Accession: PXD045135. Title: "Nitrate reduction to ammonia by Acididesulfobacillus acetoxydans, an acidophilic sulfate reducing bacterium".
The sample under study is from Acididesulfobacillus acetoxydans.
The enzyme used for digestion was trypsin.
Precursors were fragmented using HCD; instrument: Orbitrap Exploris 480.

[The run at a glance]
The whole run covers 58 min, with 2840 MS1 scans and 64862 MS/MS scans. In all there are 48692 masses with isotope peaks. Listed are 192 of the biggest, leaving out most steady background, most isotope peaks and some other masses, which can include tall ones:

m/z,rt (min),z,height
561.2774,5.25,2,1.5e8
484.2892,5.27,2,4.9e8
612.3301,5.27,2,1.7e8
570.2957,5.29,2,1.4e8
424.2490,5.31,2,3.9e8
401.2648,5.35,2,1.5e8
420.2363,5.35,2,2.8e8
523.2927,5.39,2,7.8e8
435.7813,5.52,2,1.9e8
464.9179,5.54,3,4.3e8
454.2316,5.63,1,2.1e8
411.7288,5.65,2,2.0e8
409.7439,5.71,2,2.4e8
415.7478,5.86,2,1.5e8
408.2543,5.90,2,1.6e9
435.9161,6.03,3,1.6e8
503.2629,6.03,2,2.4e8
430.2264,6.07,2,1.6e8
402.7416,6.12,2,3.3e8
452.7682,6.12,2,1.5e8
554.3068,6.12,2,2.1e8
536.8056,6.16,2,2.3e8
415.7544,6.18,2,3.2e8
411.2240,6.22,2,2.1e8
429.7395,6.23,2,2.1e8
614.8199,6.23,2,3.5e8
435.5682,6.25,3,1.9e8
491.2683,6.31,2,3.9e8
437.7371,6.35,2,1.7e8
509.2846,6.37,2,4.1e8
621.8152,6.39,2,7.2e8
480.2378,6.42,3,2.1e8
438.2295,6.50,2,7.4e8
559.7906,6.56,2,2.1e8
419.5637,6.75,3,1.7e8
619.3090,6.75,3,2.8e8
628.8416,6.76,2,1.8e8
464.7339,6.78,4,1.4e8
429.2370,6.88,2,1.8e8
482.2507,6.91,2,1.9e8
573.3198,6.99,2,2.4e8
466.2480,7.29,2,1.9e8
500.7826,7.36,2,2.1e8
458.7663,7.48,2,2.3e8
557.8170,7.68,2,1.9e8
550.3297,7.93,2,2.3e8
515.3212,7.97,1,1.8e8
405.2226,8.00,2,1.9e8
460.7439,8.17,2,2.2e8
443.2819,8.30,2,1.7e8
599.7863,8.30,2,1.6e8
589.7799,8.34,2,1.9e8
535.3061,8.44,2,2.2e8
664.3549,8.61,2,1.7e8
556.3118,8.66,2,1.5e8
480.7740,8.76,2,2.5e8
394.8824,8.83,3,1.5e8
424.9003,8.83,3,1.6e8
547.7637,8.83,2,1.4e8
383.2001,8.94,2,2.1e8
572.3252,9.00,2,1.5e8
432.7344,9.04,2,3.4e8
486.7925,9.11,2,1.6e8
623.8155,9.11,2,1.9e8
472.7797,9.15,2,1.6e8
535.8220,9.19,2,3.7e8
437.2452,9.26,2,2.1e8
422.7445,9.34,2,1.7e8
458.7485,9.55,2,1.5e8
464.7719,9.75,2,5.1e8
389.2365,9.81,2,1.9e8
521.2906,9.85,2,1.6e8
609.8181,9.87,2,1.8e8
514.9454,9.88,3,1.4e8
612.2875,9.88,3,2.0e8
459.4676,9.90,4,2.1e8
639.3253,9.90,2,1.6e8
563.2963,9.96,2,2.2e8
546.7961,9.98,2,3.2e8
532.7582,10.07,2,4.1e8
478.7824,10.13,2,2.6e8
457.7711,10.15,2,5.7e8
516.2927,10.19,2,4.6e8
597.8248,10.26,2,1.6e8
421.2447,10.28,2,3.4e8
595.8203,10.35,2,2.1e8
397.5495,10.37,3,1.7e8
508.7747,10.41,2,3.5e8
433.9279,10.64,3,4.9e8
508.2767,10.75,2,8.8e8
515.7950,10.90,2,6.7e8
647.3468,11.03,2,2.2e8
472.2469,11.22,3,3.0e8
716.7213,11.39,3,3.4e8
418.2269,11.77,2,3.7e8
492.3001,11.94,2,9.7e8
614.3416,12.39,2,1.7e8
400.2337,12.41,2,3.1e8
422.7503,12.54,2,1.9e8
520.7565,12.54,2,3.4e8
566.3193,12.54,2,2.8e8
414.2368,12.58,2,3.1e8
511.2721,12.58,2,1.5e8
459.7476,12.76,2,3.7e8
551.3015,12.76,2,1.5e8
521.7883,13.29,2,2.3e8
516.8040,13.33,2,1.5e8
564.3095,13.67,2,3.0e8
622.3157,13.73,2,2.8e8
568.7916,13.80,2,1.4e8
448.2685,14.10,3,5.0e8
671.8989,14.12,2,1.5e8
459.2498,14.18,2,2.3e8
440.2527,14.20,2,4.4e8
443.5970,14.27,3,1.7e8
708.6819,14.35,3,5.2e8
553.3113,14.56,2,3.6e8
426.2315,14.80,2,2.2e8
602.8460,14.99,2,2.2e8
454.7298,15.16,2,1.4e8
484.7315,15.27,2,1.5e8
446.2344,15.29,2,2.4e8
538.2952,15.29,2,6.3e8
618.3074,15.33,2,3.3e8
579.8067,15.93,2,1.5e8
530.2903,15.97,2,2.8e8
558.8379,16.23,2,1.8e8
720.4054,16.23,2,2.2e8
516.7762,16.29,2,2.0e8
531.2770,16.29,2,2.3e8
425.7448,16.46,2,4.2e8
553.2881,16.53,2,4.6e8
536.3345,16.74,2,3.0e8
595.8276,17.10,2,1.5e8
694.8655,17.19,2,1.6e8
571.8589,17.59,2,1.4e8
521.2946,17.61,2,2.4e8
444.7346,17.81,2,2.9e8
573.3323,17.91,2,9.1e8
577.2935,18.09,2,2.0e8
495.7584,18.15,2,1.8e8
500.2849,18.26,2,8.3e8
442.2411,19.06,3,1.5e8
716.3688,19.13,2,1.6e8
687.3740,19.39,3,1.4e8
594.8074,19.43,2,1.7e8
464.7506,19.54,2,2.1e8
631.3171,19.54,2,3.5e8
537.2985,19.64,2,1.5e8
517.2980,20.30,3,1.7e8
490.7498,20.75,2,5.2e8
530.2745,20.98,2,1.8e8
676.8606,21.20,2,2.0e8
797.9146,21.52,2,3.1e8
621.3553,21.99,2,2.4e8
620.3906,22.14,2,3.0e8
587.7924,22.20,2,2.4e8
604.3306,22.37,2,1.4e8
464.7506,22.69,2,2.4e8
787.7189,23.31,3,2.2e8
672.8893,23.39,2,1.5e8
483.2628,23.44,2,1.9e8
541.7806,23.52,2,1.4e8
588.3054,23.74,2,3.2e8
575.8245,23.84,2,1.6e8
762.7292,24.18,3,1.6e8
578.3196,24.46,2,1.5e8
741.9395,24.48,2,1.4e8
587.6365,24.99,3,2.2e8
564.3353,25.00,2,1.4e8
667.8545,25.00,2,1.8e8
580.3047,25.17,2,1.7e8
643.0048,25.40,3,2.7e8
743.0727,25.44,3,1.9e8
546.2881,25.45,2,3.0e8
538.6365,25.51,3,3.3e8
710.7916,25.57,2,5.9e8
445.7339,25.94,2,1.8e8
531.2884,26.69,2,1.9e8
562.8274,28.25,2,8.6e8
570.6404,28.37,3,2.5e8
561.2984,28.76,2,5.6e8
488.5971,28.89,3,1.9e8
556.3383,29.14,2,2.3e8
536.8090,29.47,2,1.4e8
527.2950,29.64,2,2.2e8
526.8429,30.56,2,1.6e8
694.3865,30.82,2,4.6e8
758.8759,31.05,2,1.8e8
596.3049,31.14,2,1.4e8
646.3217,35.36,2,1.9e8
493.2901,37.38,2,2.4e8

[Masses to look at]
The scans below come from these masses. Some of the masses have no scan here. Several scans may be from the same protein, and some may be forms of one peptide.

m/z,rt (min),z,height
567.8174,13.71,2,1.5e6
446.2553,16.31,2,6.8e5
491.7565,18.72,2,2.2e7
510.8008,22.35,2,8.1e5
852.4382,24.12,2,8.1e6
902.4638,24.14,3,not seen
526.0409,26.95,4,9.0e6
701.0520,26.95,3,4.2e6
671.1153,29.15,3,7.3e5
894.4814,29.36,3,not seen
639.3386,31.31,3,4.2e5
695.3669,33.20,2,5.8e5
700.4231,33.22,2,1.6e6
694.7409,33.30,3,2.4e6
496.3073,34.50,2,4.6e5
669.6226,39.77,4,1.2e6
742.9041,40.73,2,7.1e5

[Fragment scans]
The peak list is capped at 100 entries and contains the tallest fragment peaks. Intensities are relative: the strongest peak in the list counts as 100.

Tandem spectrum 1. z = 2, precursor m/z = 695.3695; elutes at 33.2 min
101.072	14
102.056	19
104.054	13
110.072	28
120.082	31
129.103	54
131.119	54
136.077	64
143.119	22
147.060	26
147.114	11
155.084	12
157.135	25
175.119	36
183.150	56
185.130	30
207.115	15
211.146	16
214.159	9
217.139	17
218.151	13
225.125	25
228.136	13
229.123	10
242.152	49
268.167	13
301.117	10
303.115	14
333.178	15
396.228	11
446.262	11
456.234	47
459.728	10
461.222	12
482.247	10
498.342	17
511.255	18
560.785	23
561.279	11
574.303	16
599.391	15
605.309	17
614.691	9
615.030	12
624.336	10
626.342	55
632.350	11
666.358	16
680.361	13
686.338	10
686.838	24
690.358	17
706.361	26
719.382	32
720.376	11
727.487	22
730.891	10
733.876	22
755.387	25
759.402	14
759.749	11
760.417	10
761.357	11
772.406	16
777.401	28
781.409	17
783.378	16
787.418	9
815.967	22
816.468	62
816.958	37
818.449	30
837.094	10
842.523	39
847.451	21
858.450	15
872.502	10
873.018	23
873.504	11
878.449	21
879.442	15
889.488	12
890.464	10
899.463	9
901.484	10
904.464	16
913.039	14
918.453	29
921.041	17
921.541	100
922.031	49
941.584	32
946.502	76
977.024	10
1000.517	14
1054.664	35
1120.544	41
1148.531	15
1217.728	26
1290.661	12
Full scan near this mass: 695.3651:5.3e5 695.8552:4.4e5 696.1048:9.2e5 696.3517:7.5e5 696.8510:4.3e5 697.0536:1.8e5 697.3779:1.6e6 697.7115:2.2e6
Match: TLRDWISHYAK
Reliability: long shot
From: GDSL-like Lipase/Acylhydrolase family (DEACI_0007, A0A8S0WA47), if the peptide is right
Ions assigned: 110.072: Imm-H; 129.103: y1-18; 136.077: Imm-Y; 147.114: y1; 218.151: y2; 605.309: y5; 904.464: y7
Another precursor seems to contribute: IQPIGQDLYLVDKTPLLR, 3+, precursor 694.74. Ions: 175.119: y1; 242.152: b2; 498.342: y4; 599.391: y5; 727.487: y6; 941.584: y8; 1054.664: y9; 1217.728: y10

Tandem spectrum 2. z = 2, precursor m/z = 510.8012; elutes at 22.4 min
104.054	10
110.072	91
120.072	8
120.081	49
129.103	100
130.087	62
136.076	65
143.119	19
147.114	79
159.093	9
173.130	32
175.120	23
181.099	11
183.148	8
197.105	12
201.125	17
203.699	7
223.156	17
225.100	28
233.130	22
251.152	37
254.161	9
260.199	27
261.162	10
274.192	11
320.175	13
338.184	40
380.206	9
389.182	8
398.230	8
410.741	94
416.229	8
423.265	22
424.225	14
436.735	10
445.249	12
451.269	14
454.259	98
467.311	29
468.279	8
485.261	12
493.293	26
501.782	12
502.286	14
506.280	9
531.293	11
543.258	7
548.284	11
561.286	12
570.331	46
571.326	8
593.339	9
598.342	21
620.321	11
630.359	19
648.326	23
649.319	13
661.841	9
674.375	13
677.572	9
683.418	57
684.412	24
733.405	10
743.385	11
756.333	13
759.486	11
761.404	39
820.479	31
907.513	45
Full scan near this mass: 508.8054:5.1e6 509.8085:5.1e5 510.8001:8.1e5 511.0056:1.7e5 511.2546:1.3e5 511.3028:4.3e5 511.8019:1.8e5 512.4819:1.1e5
Match: ISHLFYLK
Reliability: near certain
From: biotin synthase (DEACI_0592, A0A8S0XAJ5)
Ions assigned: 110.072: Imm-H; 120.081: Imm-F; 129.103: y1-18; 130.087: y1-17; 136.076: Imm-Y; 147.114: y1; 173.130: a2; 197.105: int. SH-28; 201.125: b2; 223.156: int. HL-28; 225.100: int. SH; 251.152: int. HL; 260.199: y2; 261.162: int. LF; 320.175: b3-18; 338.184: b3; 410.741: y6^2+; 423.265: y3; 424.225: int. LFY; 445.249: y7-18^2+; 451.269: b4; 454.259: y7^2+; 502.286: parent-17^2+; 561.286: int. HLFY; 570.331: y4; 598.342: b5; 683.418: y5; 733.405: a6; 743.385: b6-18; 761.404: b6; 820.479: y6; 907.513: y7

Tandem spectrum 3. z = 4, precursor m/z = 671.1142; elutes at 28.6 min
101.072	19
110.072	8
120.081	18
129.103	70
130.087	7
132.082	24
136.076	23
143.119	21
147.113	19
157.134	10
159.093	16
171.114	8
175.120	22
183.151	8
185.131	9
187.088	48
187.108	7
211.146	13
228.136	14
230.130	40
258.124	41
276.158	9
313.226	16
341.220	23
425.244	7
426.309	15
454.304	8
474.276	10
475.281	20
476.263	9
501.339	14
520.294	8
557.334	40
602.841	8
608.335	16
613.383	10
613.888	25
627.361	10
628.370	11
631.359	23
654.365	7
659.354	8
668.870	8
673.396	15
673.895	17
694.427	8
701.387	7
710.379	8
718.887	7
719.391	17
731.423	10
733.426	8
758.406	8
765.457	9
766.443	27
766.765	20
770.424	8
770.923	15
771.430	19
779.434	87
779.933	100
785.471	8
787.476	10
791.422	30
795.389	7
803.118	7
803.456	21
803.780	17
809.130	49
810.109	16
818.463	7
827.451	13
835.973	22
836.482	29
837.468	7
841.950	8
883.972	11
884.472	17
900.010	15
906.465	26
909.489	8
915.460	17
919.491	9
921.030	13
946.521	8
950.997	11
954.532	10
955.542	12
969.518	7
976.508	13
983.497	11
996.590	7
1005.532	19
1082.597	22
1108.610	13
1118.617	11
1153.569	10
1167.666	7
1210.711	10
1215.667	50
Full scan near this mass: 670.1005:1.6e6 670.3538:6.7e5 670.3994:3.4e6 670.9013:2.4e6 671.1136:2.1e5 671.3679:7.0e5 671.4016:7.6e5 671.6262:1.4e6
Match: GIFHKDKLPN[+0.9840]GQTLTDANVGQWIK
Reliability: likely
Other possibilities: GIFHKDKLPNGQ[+0.9840]TLTDANVGQWIK, long shot
From: Cytochrome C oxidase, cbb3-type, subunit III (DEACI_0717, A0A8S0W1X0), if the peptide is right
Ions assigned, taking the likeliest candidate: 101.072: Imm-Q; 110.072: Imm-H; 120.081: Imm-F; 129.103: y1-18; 130.087: y1-17; 143.119: a2; 147.113: y1; 159.093: Imm-W; 171.114: b2; 276.158: b7^3+; 631.359: y5; 668.870: b12^2+; 710.379: b13-18^2+; 719.391: b13^2+; 827.451: y7-17; 883.972: b16^2+; 884.472: b16^2+ iso1; 919.491: b17^2+; 976.508: b18^2+

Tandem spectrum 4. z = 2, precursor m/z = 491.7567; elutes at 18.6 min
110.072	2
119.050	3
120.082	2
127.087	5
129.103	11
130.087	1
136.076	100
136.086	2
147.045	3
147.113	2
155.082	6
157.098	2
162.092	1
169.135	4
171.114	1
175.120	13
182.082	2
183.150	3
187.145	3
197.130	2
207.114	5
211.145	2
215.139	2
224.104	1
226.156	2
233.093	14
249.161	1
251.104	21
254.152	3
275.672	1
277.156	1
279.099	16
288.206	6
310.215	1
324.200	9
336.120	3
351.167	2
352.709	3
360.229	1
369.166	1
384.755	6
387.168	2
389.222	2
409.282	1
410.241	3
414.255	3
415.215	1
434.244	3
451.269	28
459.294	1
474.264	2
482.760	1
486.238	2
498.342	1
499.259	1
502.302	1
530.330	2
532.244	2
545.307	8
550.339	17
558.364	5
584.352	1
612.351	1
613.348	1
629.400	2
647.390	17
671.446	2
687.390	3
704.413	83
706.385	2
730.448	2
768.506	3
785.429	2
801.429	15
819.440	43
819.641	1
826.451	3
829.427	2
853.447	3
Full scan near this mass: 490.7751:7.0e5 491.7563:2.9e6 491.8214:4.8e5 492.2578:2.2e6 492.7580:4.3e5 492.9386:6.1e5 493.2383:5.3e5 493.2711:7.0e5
Match: YDGPVYIR
Reliability: likely
Other possibilities: YDGPVYLR, long shot
From: Transketolase C-terminal/Pyruvate-ferredoxin oxidoreductase domain II (DEACI_0330, A0A8S0VVK4)
Ions assigned, taking the likeliest candidate: 127.087: int. GP-28; 136.076: Imm-Y; 155.082: int. GP; 169.135: int. PV-28; 175.120: y1; 197.130: int. PV; 249.161: int. YI-28; 251.104: a2; 254.152: int. GPV; 275.672: y4^2+; 277.156: int. YI; 279.099: b2; 288.206: y2; 324.200: y5^2+; 336.120: b3; 352.709: y6^2+; 434.244: y3-17; 451.269: y3; 532.244: b5; 550.339: y4; 647.390: y5; 687.390: y6-17; 704.413: y6; 801.429: y7-18; 819.440: y7
Another precursor seems to contribute: LTPIVVVNK, 2+, precursor 491.82. Ions: 147.113: y1; 215.139: b2; 360.229: y3; 459.294: y4; 558.364: y5; 671.446: y6; 768.506: y7

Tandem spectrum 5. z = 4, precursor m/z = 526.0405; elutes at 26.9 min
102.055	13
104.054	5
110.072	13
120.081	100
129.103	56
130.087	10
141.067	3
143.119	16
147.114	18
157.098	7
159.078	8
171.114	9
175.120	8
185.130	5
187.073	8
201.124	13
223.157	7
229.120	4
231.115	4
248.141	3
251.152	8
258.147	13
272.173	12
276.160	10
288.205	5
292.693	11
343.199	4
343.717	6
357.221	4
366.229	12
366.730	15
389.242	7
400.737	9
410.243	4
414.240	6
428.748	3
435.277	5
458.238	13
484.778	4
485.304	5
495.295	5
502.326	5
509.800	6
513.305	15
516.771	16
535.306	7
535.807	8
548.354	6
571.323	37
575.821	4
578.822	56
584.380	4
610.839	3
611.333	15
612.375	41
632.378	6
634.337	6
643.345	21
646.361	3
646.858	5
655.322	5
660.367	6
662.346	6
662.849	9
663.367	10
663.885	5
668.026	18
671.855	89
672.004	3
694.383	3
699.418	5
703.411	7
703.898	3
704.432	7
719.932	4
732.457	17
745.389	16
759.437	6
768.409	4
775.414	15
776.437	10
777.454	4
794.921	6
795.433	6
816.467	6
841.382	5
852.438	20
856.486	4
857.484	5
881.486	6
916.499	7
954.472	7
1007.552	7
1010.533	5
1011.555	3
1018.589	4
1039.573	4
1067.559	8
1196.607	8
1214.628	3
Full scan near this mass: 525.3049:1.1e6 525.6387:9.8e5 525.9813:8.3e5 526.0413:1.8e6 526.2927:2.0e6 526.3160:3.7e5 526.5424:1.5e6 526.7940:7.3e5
Match: VGLKDVFGESGRPQELLEK
Reliability: near certain
From: Transketolase C-terminal/Pyruvate-ferredoxin oxidoreductase domain II (DEACI_0330, A0A8S0VVK4)
Ions assigned: 102.055: Imm-E; 120.081: Imm-F; 129.103: a2; 130.087: y1-17; 143.119: int. GL-28; 147.114: y1; 157.098: b2; 159.078: int. GE-28; 171.114: int. GL; 187.073: int. GE; 258.147: y2-18; 276.160: y2; 343.199: int. KDV; 389.242: y3; 414.240: int. GLKD; 428.748: y7^2+; 485.304: y4-17; 495.295: b5-18; 502.326: y4; 513.305: b5; 516.771: b10^2+; 535.306: y9^2+; 535.807: y9^2+ iso1; 578.822: y10^2+; 584.380: a6; 611.333: y16^3+; 612.375: b6; 634.337: y11-18^2+; 643.345: y11^2+; 662.849: b13-18^2+; 668.026: y18^3+; 671.855: b13^2+; 745.389: y13^2+; 759.437: b7; 794.921: y14^2+; 816.467: b8; 852.438: y15^2+; 856.486: y7; 916.499: y16^2+
Another precursor seems to contribute: HLALILDTKGPEIR, 3+, precursor 525.98. Ions: 175.120: y1; 251.152: b2; 288.205: y2; 435.277: b4; 548.354: b5; 571.323: y5; 699.418: y6

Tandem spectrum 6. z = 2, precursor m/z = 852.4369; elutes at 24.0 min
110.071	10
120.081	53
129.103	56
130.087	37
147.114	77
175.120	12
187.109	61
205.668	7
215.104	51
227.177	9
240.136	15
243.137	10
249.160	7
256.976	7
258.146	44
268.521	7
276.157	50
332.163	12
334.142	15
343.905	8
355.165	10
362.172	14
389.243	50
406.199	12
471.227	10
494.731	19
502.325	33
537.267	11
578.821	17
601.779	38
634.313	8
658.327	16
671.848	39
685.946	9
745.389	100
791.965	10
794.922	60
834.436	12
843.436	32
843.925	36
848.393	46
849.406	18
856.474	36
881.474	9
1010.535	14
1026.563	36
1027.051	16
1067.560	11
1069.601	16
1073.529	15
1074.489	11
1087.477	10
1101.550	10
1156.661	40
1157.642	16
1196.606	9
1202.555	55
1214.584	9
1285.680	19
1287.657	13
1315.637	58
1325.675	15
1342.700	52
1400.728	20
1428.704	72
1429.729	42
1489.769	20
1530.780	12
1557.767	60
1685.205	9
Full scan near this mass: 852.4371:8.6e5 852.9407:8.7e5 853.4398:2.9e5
Relative to scan 5, the neutral mass is about 397.27 Da lighter. The peaks in common include that scan's y1, y2, y3, y4, y7, y10^2+, y13^2+ and y14^2+. Moved by the same mass: scan 5's b6 to 215.104 (b2 here), b7 to 362.172 (b3 here).
Match: DVFGESGRPQELLEK
Reliability: near certain
From: Transketolase C-terminal/Pyruvate-ferredoxin oxidoreductase domain II (DEACI_0330, A0A8S0VVK4)
Ions assigned: 120.081: Imm-F; 129.103: y1-18; 130.087: y1-17; 147.114: y1; 187.109: a2; 215.104: b2; 227.177: int. LL; 243.137: int. EL; 258.146: y2-18; 276.157: y2; 334.142: int. FGE; 355.165: int. PQE; 362.172: b3; 389.243: y3; 502.325: y4; 578.821: y10^2+; 601.779: b11^2+; 658.327: b12^2+; 671.848: y12^2+; 745.389: y13^2+; 794.922: y14^2+; 843.436: parent-18^2+; 843.925: parent-17^2+; 848.393: b8; 856.474: y7; 1069.601: y9; 1202.555: b11; 1285.680: y11; 1315.637: b12; 1325.675: y12-17; 1342.700: y12; 1400.728: a13; 1428.704: b13; 1489.769: y13; 1557.767: b14

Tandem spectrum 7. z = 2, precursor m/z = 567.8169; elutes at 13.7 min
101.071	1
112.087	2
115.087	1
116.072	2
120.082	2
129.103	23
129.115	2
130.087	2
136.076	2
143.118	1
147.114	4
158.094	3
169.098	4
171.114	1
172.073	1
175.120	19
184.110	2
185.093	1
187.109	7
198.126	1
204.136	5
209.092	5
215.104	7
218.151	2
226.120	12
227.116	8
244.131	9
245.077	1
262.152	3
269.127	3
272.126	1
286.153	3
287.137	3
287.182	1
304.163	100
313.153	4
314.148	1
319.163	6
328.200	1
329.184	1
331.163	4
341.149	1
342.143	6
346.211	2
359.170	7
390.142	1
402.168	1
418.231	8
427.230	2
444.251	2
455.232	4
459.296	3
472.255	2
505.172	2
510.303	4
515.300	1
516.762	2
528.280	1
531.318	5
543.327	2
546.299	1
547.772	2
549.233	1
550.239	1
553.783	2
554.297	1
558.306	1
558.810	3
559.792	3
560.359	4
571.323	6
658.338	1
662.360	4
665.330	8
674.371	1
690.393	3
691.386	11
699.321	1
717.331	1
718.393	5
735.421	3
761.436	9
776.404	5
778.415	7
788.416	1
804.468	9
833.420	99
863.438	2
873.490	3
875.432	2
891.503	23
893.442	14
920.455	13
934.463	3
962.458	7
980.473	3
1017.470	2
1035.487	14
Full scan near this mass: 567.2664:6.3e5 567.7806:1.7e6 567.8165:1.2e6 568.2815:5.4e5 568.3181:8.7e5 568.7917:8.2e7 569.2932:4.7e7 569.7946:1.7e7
Match: DKSLMTLQAK
Reliability: near certain
From: Carbohydrate ABC transporter substrate-binding protein, CUT1 (DEACI_0061, A0A8S0Y4K7)
Ions assigned: 101.071: Imm-Q; 129.103: y1-18; 130.087: y1-17; 147.114: y1; 218.151: y2; 226.120: b2-18; 244.131: b2; 313.153: b3-18; 328.200: y3-18; 329.184: y3-17; 331.163: b3; 346.211: y3; 444.251: b4; 459.296: y4; 510.303: y9^2+; 558.810: parent-18^2+; 691.386: y6; 804.468: y7; 873.490: y8-18; 891.503: y8
Another precursor seems to contribute: SRDIVFDER, 2+, precursor 568.79. Ions: 175.120: y1; 304.163: y2; 359.170: b3; 472.255: b4; 571.323: b5; 665.330: y5; 718.393: b6; 778.415: y6; 833.420: b7; 893.442: y7; 962.458: b8

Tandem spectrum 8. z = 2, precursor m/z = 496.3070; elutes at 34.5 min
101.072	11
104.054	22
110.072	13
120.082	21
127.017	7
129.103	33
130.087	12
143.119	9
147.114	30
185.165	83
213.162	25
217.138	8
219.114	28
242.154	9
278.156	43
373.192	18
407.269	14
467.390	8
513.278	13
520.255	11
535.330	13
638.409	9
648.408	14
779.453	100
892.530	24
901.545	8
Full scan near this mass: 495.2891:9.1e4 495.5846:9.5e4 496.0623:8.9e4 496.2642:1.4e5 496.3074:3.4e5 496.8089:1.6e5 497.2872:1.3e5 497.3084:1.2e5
Match: VIMLQFLK
Reliability: near certain
From: Cob(I)alamin adenosyltransferase (DEACI_2583, A0A8S0WGI3)
Ions assigned: 101.072: Imm-Q; 104.054: Imm-M; 120.082: Imm-F; 129.103: y1-18; 130.087: y1-17; 147.114: y1; 185.165: a2; 213.162: b2; 242.154: int. LQ; 373.192: int. MLQ; 407.269: y3; 535.330: y4; 648.408: y5; 779.453: y6; 892.530: y7

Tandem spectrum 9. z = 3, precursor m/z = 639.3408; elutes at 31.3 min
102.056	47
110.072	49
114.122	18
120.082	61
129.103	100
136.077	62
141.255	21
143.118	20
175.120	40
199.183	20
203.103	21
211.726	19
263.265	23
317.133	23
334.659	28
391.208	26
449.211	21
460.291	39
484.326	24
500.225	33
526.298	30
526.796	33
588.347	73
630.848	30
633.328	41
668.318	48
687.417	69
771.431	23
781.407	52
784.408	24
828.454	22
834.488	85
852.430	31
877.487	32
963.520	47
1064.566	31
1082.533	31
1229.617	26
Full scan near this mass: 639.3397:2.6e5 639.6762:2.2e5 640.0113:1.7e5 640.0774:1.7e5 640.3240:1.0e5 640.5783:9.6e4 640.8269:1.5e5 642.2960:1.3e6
Match: DNRNPALATEFVQTALR
Reliability: near certain
From: Cob(I)alamin adenosyltransferase (DEACI_2583, A0A8S0WGI3)
Ions assigned: 102.056: Imm-E; 120.082: Imm-F; 175.120: y1; 334.659: b6^2+; 391.208: b7^2+; 460.291: y4; 500.225: b4; 588.347: y5; 633.328: parent-18^3+; 668.318: b6; 687.417: y6; 781.407: b7; 834.488: y7; 852.430: b8; 963.520: y8; 1064.566: y9; 1082.533: b10; 1229.617: b11

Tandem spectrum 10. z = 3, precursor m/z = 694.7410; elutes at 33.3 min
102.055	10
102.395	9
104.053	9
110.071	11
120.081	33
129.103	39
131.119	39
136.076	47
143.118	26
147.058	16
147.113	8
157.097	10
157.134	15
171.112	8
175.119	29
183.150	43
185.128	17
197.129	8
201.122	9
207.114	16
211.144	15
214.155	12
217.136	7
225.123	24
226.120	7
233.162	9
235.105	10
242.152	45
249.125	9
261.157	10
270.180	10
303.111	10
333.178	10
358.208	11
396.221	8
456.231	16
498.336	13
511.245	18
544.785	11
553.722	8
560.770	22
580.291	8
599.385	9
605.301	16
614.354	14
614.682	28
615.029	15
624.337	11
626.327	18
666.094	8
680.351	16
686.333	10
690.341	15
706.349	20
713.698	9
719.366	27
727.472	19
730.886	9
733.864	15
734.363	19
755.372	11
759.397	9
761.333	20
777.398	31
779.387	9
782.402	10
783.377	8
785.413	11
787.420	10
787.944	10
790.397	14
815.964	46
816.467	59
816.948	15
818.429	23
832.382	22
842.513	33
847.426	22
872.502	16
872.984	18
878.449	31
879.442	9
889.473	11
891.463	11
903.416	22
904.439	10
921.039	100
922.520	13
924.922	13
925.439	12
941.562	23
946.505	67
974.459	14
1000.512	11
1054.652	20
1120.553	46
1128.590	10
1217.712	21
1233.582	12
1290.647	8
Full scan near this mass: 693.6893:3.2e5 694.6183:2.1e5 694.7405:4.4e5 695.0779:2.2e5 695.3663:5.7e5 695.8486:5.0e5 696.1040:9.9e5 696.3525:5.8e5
Match: IQPIGQDLYLVDKTPLLR
Reliability: near certain
From: biotin synthase (DEACI_0592, A0A8S0XAJ5)
Ions assigned: 136.076: Imm-Y; 175.119: y1; 214.155: a2; 225.123: b2-17; 242.152: b2; 396.221: int. QPIG; 498.336: y4; 599.385: y5; 614.354: y16^3+; 624.337: int. PIGQDL; 727.472: y6; 815.964: y14^2+; 816.467: y14^2+ iso1; 842.513: y7; 872.502: y15^2+; 889.473: b16-17^2+; 921.039: y16^2+; 941.562: y8; 1054.652: y9; 1217.712: y10

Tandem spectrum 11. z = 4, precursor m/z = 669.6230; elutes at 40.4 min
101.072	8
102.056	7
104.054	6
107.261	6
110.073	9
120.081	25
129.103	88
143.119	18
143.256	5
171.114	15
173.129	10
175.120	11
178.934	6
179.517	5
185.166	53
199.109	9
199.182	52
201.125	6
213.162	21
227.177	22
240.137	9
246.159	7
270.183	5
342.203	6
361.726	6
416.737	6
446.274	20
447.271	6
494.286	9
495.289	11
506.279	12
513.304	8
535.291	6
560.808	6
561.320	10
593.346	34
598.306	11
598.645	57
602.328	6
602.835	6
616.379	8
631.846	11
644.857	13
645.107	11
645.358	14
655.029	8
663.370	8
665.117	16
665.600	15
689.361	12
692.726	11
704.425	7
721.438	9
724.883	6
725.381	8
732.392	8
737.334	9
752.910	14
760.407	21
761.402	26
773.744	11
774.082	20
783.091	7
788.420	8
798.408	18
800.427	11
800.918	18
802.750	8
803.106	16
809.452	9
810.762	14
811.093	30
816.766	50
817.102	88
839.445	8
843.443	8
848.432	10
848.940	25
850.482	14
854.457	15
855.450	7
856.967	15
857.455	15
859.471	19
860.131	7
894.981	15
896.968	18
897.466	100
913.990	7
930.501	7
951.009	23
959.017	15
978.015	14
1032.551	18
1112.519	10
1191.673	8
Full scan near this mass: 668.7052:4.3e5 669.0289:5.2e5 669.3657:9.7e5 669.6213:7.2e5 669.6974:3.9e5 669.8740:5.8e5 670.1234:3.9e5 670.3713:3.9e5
Against scan 5, the neutral mass is about 574.33 Da heavier. The peaks in common include scan 5's b5. Moved by the same mass, divided by the ion's charge: that scan's y1 to 721.438 (y6 here), y2 to 850.482 (y7 here), y11^2+ to 930.501 (y16^2+ here), y18^3+ to 859.471 (y23^3+ here).
Match: VGLKDVFGESGRPQELLEKFGLTR
Reliability: near certain
From: Transketolase C-terminal/Pyruvate-ferredoxin oxidoreductase domain II (DEACI_0330, A0A8S0VVK4)
Ions assigned: 101.072: Imm-Q; 102.056: Imm-E; 120.081: Imm-F; 129.103: a2; 175.120: y1; 270.183: b3; 416.737: y7-18^2+; 446.274: y4; 495.289: b5-18; 513.304: b5; 593.346: y5; 602.328: y21^4+; 644.857: y23^4+; 645.107: y23^4+ iso1; 645.358: y23^4+ iso2; 665.117: parent-18^4+; 721.438: y6; 848.432: b16-17^2+; 850.482: y7; 856.967: b16^2+; 859.471: y23^3+; 930.501: y16^2+; 959.017: y17^2+; 978.015: b18^2+; 1032.551: b10

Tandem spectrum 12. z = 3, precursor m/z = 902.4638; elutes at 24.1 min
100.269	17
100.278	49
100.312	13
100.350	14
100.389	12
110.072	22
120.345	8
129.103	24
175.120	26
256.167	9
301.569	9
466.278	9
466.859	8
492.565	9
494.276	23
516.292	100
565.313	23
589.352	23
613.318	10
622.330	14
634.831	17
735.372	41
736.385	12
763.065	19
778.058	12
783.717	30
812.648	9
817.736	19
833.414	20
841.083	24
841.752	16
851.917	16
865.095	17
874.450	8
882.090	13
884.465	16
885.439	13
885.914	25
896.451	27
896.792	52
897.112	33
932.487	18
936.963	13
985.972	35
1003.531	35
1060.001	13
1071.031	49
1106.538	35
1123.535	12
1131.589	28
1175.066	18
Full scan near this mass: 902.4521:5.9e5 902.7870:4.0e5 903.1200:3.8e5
Match: IAATHAGITVGEDGGSHQAVEDVAIMR
Reliability: very likely
From: Transketolase C-terminal/Pyruvate-ferredoxin oxidoreductase domain II (DEACI_0330, A0A8S0VVK4)
Ions assigned: 110.072: Imm-H; 175.120: y1; 256.167: b3; 466.278: a5; 494.276: b5; 565.313: b6; 589.352: y5; 622.330: b7; 634.831: y11^2+; 735.372: y14^2+; 833.414: y7; 841.083: y25^3+; 851.917: b18^2+; 885.914: y17^2+; 896.451: parent-18^3+; 896.792: parent-18^3+ iso1; 932.487: y8; 936.963: b20^2+; 985.972: y19^2+; 1003.531: y9; 1071.031: y21^2+; 1106.538: y22^2+; 1131.589: y10; 1175.066: y23^2+

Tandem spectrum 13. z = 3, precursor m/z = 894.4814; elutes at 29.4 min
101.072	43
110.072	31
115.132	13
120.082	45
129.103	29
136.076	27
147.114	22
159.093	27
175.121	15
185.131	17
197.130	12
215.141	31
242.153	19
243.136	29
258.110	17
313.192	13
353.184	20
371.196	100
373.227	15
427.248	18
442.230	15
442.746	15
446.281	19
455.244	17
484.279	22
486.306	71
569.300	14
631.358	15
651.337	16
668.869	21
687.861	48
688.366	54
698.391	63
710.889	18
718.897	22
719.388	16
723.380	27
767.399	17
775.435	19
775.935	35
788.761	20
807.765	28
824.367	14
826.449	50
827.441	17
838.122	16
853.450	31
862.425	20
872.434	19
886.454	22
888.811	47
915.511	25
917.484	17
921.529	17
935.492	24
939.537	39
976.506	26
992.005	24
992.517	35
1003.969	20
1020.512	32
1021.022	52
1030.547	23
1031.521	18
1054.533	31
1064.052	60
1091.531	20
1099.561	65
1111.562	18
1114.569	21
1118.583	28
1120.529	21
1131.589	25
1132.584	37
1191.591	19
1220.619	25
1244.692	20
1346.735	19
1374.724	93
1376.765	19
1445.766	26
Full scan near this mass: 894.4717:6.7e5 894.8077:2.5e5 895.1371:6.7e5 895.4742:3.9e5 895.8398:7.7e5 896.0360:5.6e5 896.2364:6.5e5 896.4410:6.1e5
Match: GIFHKDKLPN[+0.9840]GQTLTDANVGQWIK
Reliability: very likely
Other possibilities: GIFHKDKLPNGQ[+0.9840]TLTDANVGQWIK, long shot
From: Cytochrome C oxidase, cbb3-type, subunit III (DEACI_0717, A0A8S0W1X0)
Ions assigned, taking the likeliest candidate: 101.072: Imm-Q; 110.072: Imm-H; 120.082: Imm-F; 129.103: y1-18; 147.114: y1; 159.093: Imm-W; 427.248: a4; 446.281: y3; 455.244: b4; 631.358: y5; 668.869: b12^2+; 719.388: b13^2+; 767.399: b14-17^2+; 775.935: b14^2+; 826.449: b7; 827.441: y7-17; 888.811: parent-17^3+; 915.511: y8; 921.529: b8-18; 939.537: b8; 976.506: b18^2+; 992.517: y18^2+; 1030.547: y9; 1054.533: b20^2+; 1114.569: y10-17; 1118.583: b21^2+; 1131.589: y10; 1244.692: y11

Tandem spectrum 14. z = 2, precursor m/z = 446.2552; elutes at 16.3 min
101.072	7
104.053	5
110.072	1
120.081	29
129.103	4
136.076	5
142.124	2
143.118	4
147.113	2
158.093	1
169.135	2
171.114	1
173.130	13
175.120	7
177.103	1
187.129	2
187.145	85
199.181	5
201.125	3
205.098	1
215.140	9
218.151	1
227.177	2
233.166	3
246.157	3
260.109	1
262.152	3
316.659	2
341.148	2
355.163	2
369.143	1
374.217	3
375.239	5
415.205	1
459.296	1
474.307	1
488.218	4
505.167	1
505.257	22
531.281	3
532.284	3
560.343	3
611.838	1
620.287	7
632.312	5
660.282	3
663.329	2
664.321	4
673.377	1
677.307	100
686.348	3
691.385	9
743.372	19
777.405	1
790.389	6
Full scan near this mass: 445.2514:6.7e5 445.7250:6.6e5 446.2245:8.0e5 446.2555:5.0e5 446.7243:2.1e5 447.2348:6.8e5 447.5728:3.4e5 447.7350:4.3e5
Compared with scan 7, this peptide measures about 243.12 Da lighter. Recurring here: scan 7's y1, y2, y4 and y6. Moved by the same mass: that scan's b4 to 201.125 (b2 here).
Match: SLMTLQAK
Reliability: very likely
From: Carbohydrate ABC transporter substrate-binding protein, CUT1 (DEACI_0061, A0A8S0Y4K7)
Ions assigned: 101.072: Imm-Q; 104.053: Imm-M; 129.103: y1-18; 147.113: y1; 173.130: a2; 201.125: b2; 218.151: y2; 415.205: b4-18; 459.296: y4; 560.343: y5; 673.377: y6-18; 691.385: y6

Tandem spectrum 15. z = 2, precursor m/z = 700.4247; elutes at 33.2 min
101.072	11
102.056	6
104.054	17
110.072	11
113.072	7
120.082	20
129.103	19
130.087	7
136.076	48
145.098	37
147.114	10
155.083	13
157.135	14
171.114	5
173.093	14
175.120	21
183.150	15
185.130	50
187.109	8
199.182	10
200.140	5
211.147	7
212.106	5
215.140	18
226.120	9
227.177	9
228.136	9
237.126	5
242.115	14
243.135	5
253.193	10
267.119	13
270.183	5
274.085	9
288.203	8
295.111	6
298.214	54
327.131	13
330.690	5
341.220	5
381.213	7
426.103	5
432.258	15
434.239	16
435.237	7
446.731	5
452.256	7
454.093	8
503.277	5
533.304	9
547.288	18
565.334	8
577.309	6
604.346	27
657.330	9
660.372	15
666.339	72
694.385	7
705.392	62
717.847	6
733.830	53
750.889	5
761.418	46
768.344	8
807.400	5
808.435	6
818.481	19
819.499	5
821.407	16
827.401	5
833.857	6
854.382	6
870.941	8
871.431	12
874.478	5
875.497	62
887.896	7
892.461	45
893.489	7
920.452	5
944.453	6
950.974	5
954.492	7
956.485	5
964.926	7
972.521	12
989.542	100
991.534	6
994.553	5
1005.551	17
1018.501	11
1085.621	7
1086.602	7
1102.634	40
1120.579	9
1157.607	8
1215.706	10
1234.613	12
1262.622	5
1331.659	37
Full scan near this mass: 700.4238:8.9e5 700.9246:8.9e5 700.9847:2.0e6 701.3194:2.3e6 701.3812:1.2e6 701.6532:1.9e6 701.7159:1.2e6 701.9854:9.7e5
Match: LALLNGLTAVTASR
Reliability: near certain
From: Glycerol-3-phosphate responsive antiterminator (DEACI_1300, A0A8S0XVW6)
Ions assigned: 157.135: a2; 175.120: y1; 185.130: b2; 298.214: b3; 341.220: int. LLN; 434.239: y4; 533.304: y5; 565.334: b6-17; 604.346: y6; 705.392: y7; 818.481: y8; 875.497: y9; 972.521: y10-17; 989.542: y10; 1102.634: y11; 1215.706: y12

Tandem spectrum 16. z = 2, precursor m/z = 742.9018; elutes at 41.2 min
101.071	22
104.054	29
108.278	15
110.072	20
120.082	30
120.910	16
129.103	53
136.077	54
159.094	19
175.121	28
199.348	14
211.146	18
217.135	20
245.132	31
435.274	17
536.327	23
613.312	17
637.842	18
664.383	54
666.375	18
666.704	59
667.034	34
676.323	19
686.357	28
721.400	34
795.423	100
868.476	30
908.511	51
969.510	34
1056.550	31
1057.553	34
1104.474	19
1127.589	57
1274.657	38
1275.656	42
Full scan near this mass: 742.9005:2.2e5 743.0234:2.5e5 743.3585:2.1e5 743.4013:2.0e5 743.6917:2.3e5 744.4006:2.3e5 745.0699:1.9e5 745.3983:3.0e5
Match: IPFASTFAVFATGR
Reliability: near certain
From: Transketolase C-terminal/Pyruvate-ferredoxin oxidoreductase domain II (DEACI_0330, A0A8S0VVK4)
Ions assigned: 120.082: Imm-F; 175.121: y1; 211.146: b2; 637.842: y12^2+; 686.357: y13^2+; 721.400: y7; 868.476: y8; 969.510: y9; 1056.550: y10; 1057.553: y10 iso1; 1127.589: y11; 1274.657: y12; 1275.656: y12 iso1
Another precursor seems to contribute: WNIHSMYGDSQIMQTLFR, 3+, precursor 743.02. Ions: 435.274: y3; 664.383: y5; 795.423: y6; 908.511: y7

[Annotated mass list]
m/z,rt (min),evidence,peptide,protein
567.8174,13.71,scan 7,DKSLMTLQAK,"Carbohydrate ABC transporter substrate-binding protein, CUT1 (A0A8S0Y4K7)"
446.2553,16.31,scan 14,SLMTLQAK,"Carbohydrate ABC transporter substrate-binding protein, CUT1 (A0A8S0Y4K7)"
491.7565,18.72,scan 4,YDGPVYIR (I or L uncertain),Transketolase C-terminal/Pyruvate-ferredoxin oxidoreductase domain II (A0A8S0VVK4)
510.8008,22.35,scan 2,ISHLFYLK,biotin synthase (A0A8S0XAJ5)
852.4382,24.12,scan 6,DVFGESGRPQELLEK,Transketolase C-terminal/Pyruvate-ferredoxin oxidoreductase domain II (A0A8S0VVK4)
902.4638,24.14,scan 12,IAATHAGITVGEDGGSHQAVEDVAIMR,Transketolase C-terminal/Pyruvate-ferredoxin oxidoreductase domain II (A0A8S0VVK4)
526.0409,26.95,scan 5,VGLKDVFGESGRPQELLEK,Transketolase C-terminal/Pyruvate-ferredoxin oxidoreductase domain II (A0A8S0VVK4)
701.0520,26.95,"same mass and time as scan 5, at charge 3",VGLKDVFGESGRPQELLEK,Transketolase C-terminal/Pyruvate-ferredoxin oxidoreductase domain II (A0A8S0VVK4)
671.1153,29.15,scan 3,GIFHKDKLPN[+0.9840]GQTLTDANVGQWIK (uncertain),"Cytochrome C oxidase, cbb3-type, subunit III (A0A8S0W1X0), if the peptide is right"
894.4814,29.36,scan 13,GIFHKDKLPN[+0.9840]GQTLTDANVGQWIK (site uncertain),"Cytochrome C oxidase, cbb3-type, subunit III (A0A8S0W1X0)"
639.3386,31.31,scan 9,DNRNPALATEFVQTALR,Cob(I)alamin adenosyltransferase (A0A8S0WGI3)
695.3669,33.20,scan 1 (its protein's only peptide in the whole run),TLRDWISHYAK (only a guess),"GDSL-like Lipase/Acylhydrolase family (A0A8S0WA47), if the peptide is right (rests on one peptide)"
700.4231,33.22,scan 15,LALLNGLTAVTASR,Glycerol-3-phosphate responsive antiterminator (A0A8S0XVW6)
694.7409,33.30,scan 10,IQPIGQDLYLVDKTPLLR,biotin synthase (A0A8S0XAJ5)
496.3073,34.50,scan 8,VIMLQFLK,Cob(I)alamin adenosyltransferase (A0A8S0WGI3)
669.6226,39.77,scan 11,VGLKDVFGESGRPQELLEKFGLTR,Transketolase C-terminal/Pyruvate-ferredoxin oxidoreductase domain II (A0A8S0VVK4)
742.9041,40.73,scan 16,IPFASTFAVFATGR,Transketolase C-terminal/Pyruvate-ferredoxin oxidoreductase domain II (A0A8S0VVK4)

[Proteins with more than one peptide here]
- Scans 2 and 10: 2 peptides of biotin synthase (DEACI_0592, A0A8S0XAJ5). These scans cover residues 229-236 and 325-342 of its 359 residues.
- Scans 4, 5, 6, 11, 12 and 16: 6 peptides of Transketolase C-terminal/Pyruvate-ferredoxin oxidoreductase domain II (DEACI_0330, A0A8S0VVK4). These scans cover residues 72-85, 103-129, 155-162 and 275-298 of its 313 residues.
- Scans 7 and 14: 2 peptides of Carbohydrate ABC transporter substrate-binding protein, CUT1 (DEACI_0061, A0A8S0Y4K7). These scans cover residues 87-96 of its 445 residues.
- Scans 8 and 9: 2 peptides of Cob(I)alamin adenosyltransferase (DEACI_2583, A0A8S0WGI3). These scans cover residues 30-37 and 84-100 of its 182 residues.